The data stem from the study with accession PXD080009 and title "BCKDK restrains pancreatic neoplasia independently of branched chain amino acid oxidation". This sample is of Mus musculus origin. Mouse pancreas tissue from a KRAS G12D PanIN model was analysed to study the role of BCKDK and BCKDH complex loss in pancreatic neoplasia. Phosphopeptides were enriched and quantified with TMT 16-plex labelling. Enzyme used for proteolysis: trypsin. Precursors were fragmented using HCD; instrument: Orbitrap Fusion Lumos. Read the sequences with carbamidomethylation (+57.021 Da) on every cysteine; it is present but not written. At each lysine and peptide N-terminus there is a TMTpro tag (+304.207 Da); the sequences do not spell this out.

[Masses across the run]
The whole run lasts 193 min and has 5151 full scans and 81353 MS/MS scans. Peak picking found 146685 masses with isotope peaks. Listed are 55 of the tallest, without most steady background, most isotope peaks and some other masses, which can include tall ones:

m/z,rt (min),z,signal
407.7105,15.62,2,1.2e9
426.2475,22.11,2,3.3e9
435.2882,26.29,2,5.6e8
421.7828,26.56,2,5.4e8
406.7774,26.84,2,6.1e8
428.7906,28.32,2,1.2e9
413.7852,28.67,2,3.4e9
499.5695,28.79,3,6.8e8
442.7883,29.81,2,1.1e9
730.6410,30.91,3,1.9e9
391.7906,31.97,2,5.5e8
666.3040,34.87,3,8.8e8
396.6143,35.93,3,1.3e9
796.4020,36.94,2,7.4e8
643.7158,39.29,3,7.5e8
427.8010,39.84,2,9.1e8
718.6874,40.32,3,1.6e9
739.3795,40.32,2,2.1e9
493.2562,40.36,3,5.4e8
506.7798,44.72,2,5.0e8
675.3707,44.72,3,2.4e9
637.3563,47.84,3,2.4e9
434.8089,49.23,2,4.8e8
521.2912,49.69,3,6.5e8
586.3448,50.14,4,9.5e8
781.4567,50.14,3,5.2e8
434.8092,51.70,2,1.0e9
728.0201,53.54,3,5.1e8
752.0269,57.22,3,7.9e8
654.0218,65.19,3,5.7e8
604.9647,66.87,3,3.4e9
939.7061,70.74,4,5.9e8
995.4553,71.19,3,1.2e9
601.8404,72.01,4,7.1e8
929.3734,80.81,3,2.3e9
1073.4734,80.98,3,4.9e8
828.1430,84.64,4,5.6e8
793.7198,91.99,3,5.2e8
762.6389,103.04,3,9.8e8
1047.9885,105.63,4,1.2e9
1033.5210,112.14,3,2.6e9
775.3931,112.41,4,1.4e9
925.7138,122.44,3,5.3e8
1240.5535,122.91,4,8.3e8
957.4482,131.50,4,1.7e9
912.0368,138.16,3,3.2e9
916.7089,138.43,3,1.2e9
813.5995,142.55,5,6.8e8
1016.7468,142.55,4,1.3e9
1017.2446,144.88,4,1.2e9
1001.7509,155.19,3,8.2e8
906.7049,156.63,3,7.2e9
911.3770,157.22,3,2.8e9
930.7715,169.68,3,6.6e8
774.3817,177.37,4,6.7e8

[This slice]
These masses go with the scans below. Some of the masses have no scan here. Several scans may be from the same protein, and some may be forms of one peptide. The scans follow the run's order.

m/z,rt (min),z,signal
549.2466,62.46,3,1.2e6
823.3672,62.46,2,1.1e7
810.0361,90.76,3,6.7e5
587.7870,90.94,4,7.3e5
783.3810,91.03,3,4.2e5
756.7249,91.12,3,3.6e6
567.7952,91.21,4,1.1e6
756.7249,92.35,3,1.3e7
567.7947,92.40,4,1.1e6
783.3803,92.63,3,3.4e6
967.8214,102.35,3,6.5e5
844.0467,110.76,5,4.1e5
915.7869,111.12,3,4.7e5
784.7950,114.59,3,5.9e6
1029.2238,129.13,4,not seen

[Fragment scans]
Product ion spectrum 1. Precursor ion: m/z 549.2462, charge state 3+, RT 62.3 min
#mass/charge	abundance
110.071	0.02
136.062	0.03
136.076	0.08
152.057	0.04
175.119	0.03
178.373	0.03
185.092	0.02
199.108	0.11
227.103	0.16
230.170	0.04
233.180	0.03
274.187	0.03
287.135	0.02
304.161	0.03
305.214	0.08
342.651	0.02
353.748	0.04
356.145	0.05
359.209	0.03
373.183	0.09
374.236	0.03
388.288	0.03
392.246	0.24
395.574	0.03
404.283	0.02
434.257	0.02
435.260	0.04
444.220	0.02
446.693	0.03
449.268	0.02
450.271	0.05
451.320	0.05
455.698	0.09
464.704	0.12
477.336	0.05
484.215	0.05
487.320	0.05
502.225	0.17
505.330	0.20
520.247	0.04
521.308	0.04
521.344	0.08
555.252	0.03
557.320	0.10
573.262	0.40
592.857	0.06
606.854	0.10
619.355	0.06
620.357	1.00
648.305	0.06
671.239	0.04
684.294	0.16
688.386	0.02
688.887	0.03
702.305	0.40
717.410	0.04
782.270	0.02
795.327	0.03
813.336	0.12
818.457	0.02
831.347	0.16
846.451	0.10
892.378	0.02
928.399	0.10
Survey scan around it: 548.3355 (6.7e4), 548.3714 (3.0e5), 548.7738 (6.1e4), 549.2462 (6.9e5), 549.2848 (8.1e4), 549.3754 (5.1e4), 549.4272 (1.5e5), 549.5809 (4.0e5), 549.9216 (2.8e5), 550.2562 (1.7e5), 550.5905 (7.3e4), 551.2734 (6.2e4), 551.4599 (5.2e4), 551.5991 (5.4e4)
Hits:
  SIDPEEAES[Phospho]RE, 99%
Matched peaks:
199.108  PE-CO internal
227.103  PE internal
287.135  y2-NH3
304.161  y2
305.214  cleaved tag
356.145  PEE internal
373.183  y3-H3PO4
392.246  b1
464.704  y8-H3PO4(2+)
477.336  a2
487.320  b2-H2O
502.225  y4-H3PO4
505.330  b2
573.262  y5-H3PO4
620.357  b3
671.239  y5
702.305  y6-H3PO4
717.410  b4
782.270  y6-H2O
818.457  a5
831.347  y7-H3PO4
846.451  b5
928.399  y8-H3PO4

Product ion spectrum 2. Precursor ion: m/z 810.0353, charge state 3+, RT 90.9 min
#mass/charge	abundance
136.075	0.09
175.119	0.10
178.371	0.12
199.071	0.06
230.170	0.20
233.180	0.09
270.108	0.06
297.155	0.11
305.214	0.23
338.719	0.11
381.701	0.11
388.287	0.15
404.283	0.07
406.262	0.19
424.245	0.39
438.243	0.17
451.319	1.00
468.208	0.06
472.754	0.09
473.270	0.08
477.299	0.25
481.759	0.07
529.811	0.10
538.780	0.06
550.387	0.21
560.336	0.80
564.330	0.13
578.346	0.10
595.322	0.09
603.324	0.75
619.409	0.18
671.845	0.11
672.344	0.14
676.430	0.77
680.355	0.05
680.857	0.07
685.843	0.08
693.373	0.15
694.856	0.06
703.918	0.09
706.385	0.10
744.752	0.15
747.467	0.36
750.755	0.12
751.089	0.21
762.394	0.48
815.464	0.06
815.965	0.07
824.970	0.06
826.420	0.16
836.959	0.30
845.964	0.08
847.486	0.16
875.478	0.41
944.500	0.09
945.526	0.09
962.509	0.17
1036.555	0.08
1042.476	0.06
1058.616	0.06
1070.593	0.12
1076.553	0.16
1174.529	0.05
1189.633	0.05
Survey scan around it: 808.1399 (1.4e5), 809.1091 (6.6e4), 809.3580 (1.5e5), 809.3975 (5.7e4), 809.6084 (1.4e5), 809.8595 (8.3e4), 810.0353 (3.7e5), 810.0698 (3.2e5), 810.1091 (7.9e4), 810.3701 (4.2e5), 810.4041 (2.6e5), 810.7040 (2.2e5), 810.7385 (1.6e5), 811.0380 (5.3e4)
Hits:
  TASES[Phospho]ISNLS[Phospho]EAGS[Phospho]VK, 99%
Matched peaks:
305.214  cleaved tag
338.719  y4-H3PO4(2+)
406.262  b1
451.319  y1
477.299  b2
550.387  y2
564.330  b3
619.409  y3-H3PO4
676.430  y4-H3PO4
693.373  b4
747.467  y5-H3PO4
762.394  b5-H3PO4
875.478  b6-H3PO4
962.509  b7-H3PO4
1042.476  b7-H2O
1076.553  b8-H3PO4
1174.529  b8
1189.633  b9-H3PO4

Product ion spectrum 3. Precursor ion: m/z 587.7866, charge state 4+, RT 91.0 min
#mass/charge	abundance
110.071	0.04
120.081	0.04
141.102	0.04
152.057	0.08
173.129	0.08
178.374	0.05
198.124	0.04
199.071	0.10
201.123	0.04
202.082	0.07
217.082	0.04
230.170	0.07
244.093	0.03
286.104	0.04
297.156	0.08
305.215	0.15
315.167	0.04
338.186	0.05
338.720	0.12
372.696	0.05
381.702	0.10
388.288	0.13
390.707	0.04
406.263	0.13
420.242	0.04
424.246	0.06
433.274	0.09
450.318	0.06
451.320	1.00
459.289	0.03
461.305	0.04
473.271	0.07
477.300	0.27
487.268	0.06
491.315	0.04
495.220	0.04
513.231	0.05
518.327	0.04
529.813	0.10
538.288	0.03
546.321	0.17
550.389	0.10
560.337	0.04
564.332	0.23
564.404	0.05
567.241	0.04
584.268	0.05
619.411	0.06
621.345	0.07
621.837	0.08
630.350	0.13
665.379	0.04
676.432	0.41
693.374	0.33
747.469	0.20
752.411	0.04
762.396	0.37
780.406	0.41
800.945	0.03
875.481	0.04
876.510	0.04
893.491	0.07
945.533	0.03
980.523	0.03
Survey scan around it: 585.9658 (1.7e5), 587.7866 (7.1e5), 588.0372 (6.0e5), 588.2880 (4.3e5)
Compared with scan 2, this peptide measures about 79.97 Da lighter. Shared peaks include that scan's b1, b2, b3, b4, y1 and y2.
Hits:
  TASESISNLS[Phospho]EAGS[Phospho]VK, 90%
  TASESIS[Phospho]NLSEAGS[Phospho]VK, 10%
Localization is not certain.
Matched peaks, taking the likeliest candidate:
173.129  SI-CO internal
199.071  SE-H2O internal
201.123  SI internal
202.082  SN internal
217.082  SE internal
297.156  ISN-H2O internal
305.215  cleaved tag
315.167  ISN internal
338.720  y4-H3PO4(2+)
406.263  b1
451.320  y1
459.289  b2-H2O
477.300  b2
546.321  b3-H2O
550.389  y2
564.332  b3
619.411  y3-H3PO4
665.379  a4
676.432  y4-H3PO4
693.374  b4
747.469  y5-H3PO4
752.411  a5
762.396  b5-H2O
780.406  b5
875.481  b6-H2O
876.510  y6-H3PO4
893.491  b6
980.523  b7

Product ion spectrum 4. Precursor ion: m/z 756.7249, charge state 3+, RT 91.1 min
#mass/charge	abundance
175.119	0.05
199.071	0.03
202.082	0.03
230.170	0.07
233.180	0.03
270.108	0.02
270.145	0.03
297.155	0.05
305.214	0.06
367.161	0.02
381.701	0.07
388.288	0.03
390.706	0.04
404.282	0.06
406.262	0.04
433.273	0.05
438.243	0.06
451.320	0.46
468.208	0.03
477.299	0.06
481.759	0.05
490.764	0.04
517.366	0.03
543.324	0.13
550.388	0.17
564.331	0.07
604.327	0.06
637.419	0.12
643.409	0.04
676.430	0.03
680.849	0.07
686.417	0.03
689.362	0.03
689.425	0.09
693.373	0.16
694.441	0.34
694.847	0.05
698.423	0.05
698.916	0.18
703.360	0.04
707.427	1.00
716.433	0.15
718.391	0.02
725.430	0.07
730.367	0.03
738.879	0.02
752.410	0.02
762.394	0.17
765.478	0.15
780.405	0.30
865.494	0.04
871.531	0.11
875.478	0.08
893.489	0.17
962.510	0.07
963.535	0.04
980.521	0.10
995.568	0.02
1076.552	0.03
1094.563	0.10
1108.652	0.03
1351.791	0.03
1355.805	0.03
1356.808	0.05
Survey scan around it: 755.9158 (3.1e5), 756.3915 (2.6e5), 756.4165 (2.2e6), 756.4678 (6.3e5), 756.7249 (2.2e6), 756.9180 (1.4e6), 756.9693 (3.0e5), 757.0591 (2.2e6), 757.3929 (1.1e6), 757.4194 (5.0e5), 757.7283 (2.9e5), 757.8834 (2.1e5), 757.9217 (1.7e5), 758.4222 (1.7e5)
Against scan 3, this peptide measures about 79.96 Da lighter. Recurring here: scan 3's b2, b3, b4, b5, b6, b7, y1 and y2.
Hits:
  TASESISNLS[Phospho]EAGSVK, 99%
Matched peaks:
202.082  SN internal
305.214  cleaved tag
406.262  b1
451.320  y1
477.299  b2
550.388  y2
564.331  b3
637.419  y3
676.430  y4-H2O
693.373  b4
694.441  y4
752.410  a5
762.394  b5-H2O
765.478  y5
780.405  b5
865.494  a6
875.478  b6-H2O
893.489  b6
962.510  b7-H2O
963.535  y7-H3PO4
980.521  b7
1076.552  b8-H2O
1094.563  b8

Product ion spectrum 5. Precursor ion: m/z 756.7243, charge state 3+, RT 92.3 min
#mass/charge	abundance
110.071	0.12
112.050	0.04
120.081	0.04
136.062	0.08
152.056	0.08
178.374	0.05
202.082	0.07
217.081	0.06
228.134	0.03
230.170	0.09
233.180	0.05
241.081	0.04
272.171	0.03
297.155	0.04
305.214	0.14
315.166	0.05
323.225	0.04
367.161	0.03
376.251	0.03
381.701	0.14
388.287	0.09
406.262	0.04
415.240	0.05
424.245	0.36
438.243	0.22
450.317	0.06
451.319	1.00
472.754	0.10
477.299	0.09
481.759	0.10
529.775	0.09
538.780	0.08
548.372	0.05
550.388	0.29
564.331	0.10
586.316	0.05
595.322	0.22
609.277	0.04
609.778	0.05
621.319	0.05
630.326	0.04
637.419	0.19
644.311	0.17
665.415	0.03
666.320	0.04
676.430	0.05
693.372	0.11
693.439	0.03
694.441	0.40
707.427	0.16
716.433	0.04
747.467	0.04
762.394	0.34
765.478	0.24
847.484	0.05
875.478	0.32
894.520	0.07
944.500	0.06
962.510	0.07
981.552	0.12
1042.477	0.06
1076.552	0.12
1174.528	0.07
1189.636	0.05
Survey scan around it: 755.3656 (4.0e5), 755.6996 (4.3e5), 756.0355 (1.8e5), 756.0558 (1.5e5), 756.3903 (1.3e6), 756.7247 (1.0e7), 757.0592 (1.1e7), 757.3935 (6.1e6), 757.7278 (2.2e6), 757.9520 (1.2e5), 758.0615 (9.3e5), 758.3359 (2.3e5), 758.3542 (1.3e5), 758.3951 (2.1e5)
Same precursor as scan 4. A modification may sit on another residue here, which would move the fragments between the two sites. Recurring here: scan 4's b2, b3, b4, y1, y2, y3, y4 and y5.
Hits:
  TASES[Phospho]ISNLSEAGSVK, 99%
Matched peaks:
202.082  SN internal
217.081  SE internal
228.134  NL internal
297.155  ISN-H2O internal
305.214  cleaved tag
315.166  ISN internal
406.262  b1
451.319  y1
477.299  b2
550.388  y2
564.331  b3
637.419  y3
676.430  y4-H2O
693.372  b4
694.441  y4
747.467  y5-H2O
762.394  b5-H3PO4
765.478  y5
875.478  b6-H3PO4
894.520  y6
962.510  b7-H3PO4
981.552  y7
1042.477  b7-H2O
1076.552  b8-H3PO4
1174.528  b8
1189.636  b9-H3PO4

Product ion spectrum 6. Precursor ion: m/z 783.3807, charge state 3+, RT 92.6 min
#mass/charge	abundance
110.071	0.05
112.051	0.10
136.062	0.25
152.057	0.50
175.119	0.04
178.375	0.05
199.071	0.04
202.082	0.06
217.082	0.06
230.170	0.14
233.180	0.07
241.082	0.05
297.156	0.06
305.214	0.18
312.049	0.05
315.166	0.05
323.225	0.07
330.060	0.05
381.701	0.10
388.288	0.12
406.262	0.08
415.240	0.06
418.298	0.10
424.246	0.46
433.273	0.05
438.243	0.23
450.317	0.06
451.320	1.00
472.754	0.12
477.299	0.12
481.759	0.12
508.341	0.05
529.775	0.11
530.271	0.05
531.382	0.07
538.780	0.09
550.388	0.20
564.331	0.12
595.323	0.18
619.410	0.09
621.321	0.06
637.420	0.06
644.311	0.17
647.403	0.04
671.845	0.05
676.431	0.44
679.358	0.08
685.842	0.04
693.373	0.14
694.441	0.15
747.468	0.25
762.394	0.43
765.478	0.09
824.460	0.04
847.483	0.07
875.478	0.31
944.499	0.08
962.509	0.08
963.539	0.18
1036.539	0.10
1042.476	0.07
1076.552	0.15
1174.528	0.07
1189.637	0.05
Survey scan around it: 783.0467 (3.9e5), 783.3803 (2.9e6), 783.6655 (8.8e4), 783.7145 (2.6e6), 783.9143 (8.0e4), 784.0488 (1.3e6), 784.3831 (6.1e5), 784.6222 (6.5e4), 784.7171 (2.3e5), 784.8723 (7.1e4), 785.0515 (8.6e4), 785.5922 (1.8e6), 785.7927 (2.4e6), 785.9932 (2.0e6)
Same neutral mass as scan 3, at another charge, but 2 min later. A modification may sit on another residue here, which would move the fragments between the two sites. Shared peaks include that scan's b1, b2, b3, b4, y1 and y2.
Hits:
  TASES[Phospho]ISNLS[Phospho]EAGSVK, 80%
  TASES[Phospho]ISNLSEAGS[Phospho]VK, 15%
Localization is not certain.
Matched peaks, taking the likeliest candidate:
199.071  SE-H2O internal
202.082  SN internal
217.082  SE internal
297.156  ISN-H2O internal
305.214  cleaved tag
315.166  ISN internal
406.262  b1
451.320  y1
477.299  b2
550.388  y2
564.331  b3
619.410  y3-H2O
637.420  y3
676.431  y4-H2O
693.373  b4
694.441  y4
747.468  y5-H2O
762.394  b5-H3PO4
765.478  y5
875.478  b6-H3PO4
962.509  b7-H3PO4
963.539  y7-H3PO4
1042.476  b7-H2O
1076.552  b8-H3PO4
1174.528  b8
1189.637  b9-H3PO4

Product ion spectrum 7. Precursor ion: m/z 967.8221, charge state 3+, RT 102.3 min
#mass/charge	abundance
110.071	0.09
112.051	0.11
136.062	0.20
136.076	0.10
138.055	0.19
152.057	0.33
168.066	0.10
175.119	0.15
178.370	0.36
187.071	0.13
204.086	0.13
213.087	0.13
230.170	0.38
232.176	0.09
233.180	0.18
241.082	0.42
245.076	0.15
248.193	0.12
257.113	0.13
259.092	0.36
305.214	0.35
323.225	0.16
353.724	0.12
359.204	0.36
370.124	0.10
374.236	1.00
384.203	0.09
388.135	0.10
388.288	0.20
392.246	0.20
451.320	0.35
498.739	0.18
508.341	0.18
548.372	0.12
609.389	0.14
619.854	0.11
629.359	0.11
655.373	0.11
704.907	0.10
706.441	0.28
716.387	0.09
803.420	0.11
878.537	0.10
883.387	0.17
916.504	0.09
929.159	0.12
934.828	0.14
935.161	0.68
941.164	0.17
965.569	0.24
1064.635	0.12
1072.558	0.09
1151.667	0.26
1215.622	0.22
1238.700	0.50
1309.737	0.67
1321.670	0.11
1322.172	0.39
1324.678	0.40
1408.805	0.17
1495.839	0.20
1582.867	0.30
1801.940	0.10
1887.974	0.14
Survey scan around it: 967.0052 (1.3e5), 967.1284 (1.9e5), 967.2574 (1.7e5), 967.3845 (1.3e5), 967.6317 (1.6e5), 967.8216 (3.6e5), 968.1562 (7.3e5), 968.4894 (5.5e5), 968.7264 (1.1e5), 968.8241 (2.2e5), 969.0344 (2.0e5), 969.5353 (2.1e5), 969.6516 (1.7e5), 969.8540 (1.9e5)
Hits:
  SPS[Phospho]ASSLSSMSSVASSVSSKPSR, 50%
  S[Phospho]PSASSLSSMSSVASSVSSKPSR, 30%
  SPSAS[Phospho]SLSSMSSVASSVSSKPSR, 15%
Localization is not certain.
Matched peaks, taking the likeliest candidate:
175.119  y1
305.214  cleaved tag
359.204  y3
392.246  b1
619.854  y9(2+)
629.359  b4-H3PO4
655.373  y10(2+)
704.907  y11(2+)
706.441  VSSK internal
716.387  b5-H3PO4
803.420  b6-H3PO4
878.537  y5
883.387  b6-H2O
916.504  b7-H3PO4
935.161  precursor-H3PO4(3+)
965.569  y6
1064.635  y7
1151.667  y8
1238.700  y9
1309.737  y10
1408.805  y11
1495.839  y12
1582.867  y13
1887.974  y16

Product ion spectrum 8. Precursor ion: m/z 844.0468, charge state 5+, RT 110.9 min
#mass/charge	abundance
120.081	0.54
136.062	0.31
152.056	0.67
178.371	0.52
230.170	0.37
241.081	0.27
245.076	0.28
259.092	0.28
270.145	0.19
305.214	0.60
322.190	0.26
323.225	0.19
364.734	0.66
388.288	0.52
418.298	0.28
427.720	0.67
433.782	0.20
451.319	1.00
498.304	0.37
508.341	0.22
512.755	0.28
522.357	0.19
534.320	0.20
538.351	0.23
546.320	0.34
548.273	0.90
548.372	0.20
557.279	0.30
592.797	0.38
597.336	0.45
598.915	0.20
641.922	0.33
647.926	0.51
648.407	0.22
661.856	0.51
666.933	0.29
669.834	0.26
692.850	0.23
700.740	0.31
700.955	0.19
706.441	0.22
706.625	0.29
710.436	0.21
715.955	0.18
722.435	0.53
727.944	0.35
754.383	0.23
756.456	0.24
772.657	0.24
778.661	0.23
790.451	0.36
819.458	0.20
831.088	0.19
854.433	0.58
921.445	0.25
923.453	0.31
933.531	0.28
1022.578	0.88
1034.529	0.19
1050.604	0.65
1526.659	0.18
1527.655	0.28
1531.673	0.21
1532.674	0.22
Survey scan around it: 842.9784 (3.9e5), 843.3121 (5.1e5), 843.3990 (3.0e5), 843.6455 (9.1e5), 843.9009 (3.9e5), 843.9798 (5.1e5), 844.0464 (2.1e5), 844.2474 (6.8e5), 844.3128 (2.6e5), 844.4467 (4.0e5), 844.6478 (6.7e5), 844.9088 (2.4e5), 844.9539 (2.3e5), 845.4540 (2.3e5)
Hits:
  TAS[Phospho]PLSTAAATMVSSSPATPSNIPHKPSQSTAK, 85%
Matched peaks:
270.145  PAT internal
305.214  cleaved tag
451.319  y1
522.357  y2
546.320  b3-H3PO4
700.740  y14(3+)
710.436  y4
727.944  y8(2+)
756.456  b5-H3PO4
790.451  y17(3+)
819.458  y18(3+)
854.433  b5
923.453  b6-H2O
1022.578  y7
1050.604  y14(2+)

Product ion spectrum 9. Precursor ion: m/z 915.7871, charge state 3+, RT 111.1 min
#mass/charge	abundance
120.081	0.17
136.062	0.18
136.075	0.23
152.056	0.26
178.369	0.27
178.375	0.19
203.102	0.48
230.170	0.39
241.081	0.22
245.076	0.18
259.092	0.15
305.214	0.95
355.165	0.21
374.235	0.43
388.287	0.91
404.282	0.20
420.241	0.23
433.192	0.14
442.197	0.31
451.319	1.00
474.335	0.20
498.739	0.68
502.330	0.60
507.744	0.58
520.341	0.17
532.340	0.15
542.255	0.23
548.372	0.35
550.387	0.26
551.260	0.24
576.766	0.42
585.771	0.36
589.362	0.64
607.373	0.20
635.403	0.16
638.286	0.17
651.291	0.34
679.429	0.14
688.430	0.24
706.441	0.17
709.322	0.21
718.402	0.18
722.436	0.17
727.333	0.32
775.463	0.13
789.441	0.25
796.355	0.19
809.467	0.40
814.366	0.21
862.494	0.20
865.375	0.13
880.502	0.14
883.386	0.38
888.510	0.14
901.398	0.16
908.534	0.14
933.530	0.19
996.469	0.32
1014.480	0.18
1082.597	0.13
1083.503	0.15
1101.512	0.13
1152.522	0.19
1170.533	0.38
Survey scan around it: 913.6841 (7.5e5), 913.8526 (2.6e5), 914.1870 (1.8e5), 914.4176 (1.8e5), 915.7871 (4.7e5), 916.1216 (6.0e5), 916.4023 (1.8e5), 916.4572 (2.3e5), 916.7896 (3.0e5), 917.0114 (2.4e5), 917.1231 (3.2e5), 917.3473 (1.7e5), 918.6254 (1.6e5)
Hits:
  S[Phospho]PSASSLSSMSSVASSVSSKPS, 98%
Matched peaks:
203.102  y2
305.214  cleaved tag
589.362  SSK-H2O internal
607.373  SSK internal
635.403  y3
638.286  b3-H2O
706.441  VSSK internal
709.322  b4-H2O
722.436  y4
727.333  b4
796.355  b5-H2O
809.467  y5
814.366  b5
883.386  b6-H2O
901.398  b6
908.534  y6
996.469  b7-H2O
1014.480  b7
1082.597  y8
1083.503  b8-H2O
1101.512  b8
1170.533  b9-H2O

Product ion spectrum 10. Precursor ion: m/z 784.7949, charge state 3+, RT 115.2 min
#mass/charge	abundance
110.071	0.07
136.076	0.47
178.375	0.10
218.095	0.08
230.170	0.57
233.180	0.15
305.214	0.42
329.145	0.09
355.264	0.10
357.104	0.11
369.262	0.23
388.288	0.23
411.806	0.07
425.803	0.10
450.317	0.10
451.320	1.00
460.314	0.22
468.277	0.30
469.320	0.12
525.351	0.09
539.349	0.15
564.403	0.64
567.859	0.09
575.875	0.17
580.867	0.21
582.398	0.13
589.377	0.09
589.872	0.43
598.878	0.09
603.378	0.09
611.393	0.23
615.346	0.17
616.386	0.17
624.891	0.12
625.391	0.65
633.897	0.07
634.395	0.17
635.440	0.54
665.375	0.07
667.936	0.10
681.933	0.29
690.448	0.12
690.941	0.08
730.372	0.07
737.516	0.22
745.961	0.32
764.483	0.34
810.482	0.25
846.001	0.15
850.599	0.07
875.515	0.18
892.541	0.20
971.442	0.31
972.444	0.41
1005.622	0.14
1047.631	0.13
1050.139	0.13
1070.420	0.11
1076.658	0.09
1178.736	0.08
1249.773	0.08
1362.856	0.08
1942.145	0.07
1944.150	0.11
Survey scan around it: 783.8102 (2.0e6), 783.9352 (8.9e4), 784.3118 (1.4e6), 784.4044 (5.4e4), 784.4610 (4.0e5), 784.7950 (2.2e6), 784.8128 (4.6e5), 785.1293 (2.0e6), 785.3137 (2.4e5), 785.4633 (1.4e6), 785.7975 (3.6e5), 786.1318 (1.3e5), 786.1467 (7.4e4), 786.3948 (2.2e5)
Hits:
  KIS[Phospho]GTTALQEALK, 50%
  KISGT[Phospho]TALQEALK, 45%
Localization is not certain.
Matched peaks, taking the likeliest candidate:
305.214  cleaved tag
329.145  QEA internal
369.262  b1(2+)
425.803  b2(2+)
451.320  y1
460.314  b3-H3PO4(2+)
539.349  b5-H3PO4(2+)
564.403  y2
589.872  b6-H3PO4(2+)
625.391  b7-H3PO4(2+)
635.440  y3
665.375  b7-H2O(2+)
681.933  b8-H3PO4(2+)
737.516  b1
745.961  b9-H3PO4(2+)
764.483  y4
810.482  b10-H3PO4(2+)
846.001  b11-H3PO4(2+)
850.599  b2
875.515  y5-NH3
892.541  y5
1005.622  y6
1076.658  y7
1178.736  b6-H3PO4
1249.773  b7-H3PO4
1362.856  b8-H3PO4

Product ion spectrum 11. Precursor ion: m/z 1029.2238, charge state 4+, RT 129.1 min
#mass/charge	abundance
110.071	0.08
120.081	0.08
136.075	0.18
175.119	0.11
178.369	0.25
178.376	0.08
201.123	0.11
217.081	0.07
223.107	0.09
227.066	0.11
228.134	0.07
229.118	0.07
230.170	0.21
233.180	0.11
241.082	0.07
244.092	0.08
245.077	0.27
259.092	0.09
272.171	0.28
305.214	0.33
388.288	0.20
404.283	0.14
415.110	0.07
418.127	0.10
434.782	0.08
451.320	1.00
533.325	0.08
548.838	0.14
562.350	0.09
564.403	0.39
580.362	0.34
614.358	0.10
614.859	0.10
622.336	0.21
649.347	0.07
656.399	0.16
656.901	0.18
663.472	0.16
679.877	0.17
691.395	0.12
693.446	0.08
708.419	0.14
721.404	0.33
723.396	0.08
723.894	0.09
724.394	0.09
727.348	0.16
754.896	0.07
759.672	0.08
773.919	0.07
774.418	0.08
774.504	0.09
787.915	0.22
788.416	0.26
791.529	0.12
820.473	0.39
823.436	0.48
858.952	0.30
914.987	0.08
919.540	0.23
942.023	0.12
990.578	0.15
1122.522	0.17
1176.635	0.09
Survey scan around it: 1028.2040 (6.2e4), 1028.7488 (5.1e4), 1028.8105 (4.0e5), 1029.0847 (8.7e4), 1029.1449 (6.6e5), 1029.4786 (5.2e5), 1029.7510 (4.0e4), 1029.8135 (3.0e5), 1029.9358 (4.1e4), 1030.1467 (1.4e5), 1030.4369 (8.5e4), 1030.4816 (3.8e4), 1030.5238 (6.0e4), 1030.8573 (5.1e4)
Hits:
  MKVEMMSEAALNGN[Deamidated]GEDLNS[Phospho]YDSDDQEK, 40%
  MKVEMMSEAALN[Deamidated]GNGEDLNS[Phospho]YDSDDQEK, 40%
  MKVEMMSEAALNGNGEDLN[Deamidated]S[Phospho]YDSDDQEK, 5%
Matched peaks, taking the likeliest candidate:
136.075  immonium Y
305.214  cleaved tag
434.782  b2(2+)
451.320  y1
548.838  b4(2+)
562.350  y2-H2O
580.362  y2
614.358  b5(2+)
614.859  b5(2+) M+1
679.877  b6(2+)
691.395  y3-NH3
708.419  y3
723.396  b7(2+)
723.894  b7(2+) M+1
724.394  b7(2+) M+2
787.915  b8(2+)
788.416  b8(2+) M+1
858.952  b10(2+)
1122.522  y7-H2O

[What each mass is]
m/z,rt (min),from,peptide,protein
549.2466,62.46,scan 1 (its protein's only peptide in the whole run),SIDPEEAES[Phospho]RE,DNA with an endogenous retroviral leukemia virus LTR insertion (Q61875) (rests on one peptide)
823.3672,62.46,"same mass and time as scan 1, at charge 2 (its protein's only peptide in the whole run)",SIDPEEAES[Phospho]RE,DNA with an endogenous retroviral leukemia virus LTR insertion (Q61875) (rests on one peptide)
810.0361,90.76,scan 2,TASES[Phospho]ISNLS[Phospho]EAGS[Phospho]VK,Clip1
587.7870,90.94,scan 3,TASESISNLS[Phospho]EAGS[Phospho]VK (site uncertain),Clip1
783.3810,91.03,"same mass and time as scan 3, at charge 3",TASESISNLS[Phospho]EAGS[Phospho]VK (site uncertain),Clip1
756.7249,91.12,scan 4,TASESISNLS[Phospho]EAGSVK,Clip1
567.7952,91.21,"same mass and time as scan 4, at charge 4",TASESISNLS[Phospho]EAGSVK,Clip1
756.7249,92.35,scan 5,TASES[Phospho]ISNLSEAGSVK,Clip1
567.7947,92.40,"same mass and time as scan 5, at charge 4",TASES[Phospho]ISNLSEAGSVK,Clip1
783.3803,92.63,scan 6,TASES[Phospho]ISNLS[Phospho]EAGSVK (site uncertain),Clip1
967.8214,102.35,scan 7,SPS[Phospho]ASSLSSMSSVASSVSSKPSR (site uncertain),Clip1
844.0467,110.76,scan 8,TAS[Phospho]PLSTAAATMVSSSPATPSNIPHKPSQSTAK,Clip1
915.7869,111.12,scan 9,S[Phospho]PSASSLSSMSSVASSVSSKPS,Clip1
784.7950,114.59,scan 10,KIS[Phospho]GTTALQEALK (site uncertain),Clip1 (or a close relative)
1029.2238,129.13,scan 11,MKVEMMSEAALNGN[Deamidated]GEDLNS[Phospho]YDSDDQEK (uncertain),Clip1

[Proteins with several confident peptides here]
- Scans 2, 3, 4, 5, 6, 7, 8, 9, 10 and 11: 6 peptides of CAP-Gly domain-containing linker protein 1 (Clip1, Q922J3). These scans cover residues 144-176, 190-205, 309-331, 345-357 and 1295-1322 of its 1391 residues. 1 of the peptides could also come from a close relative.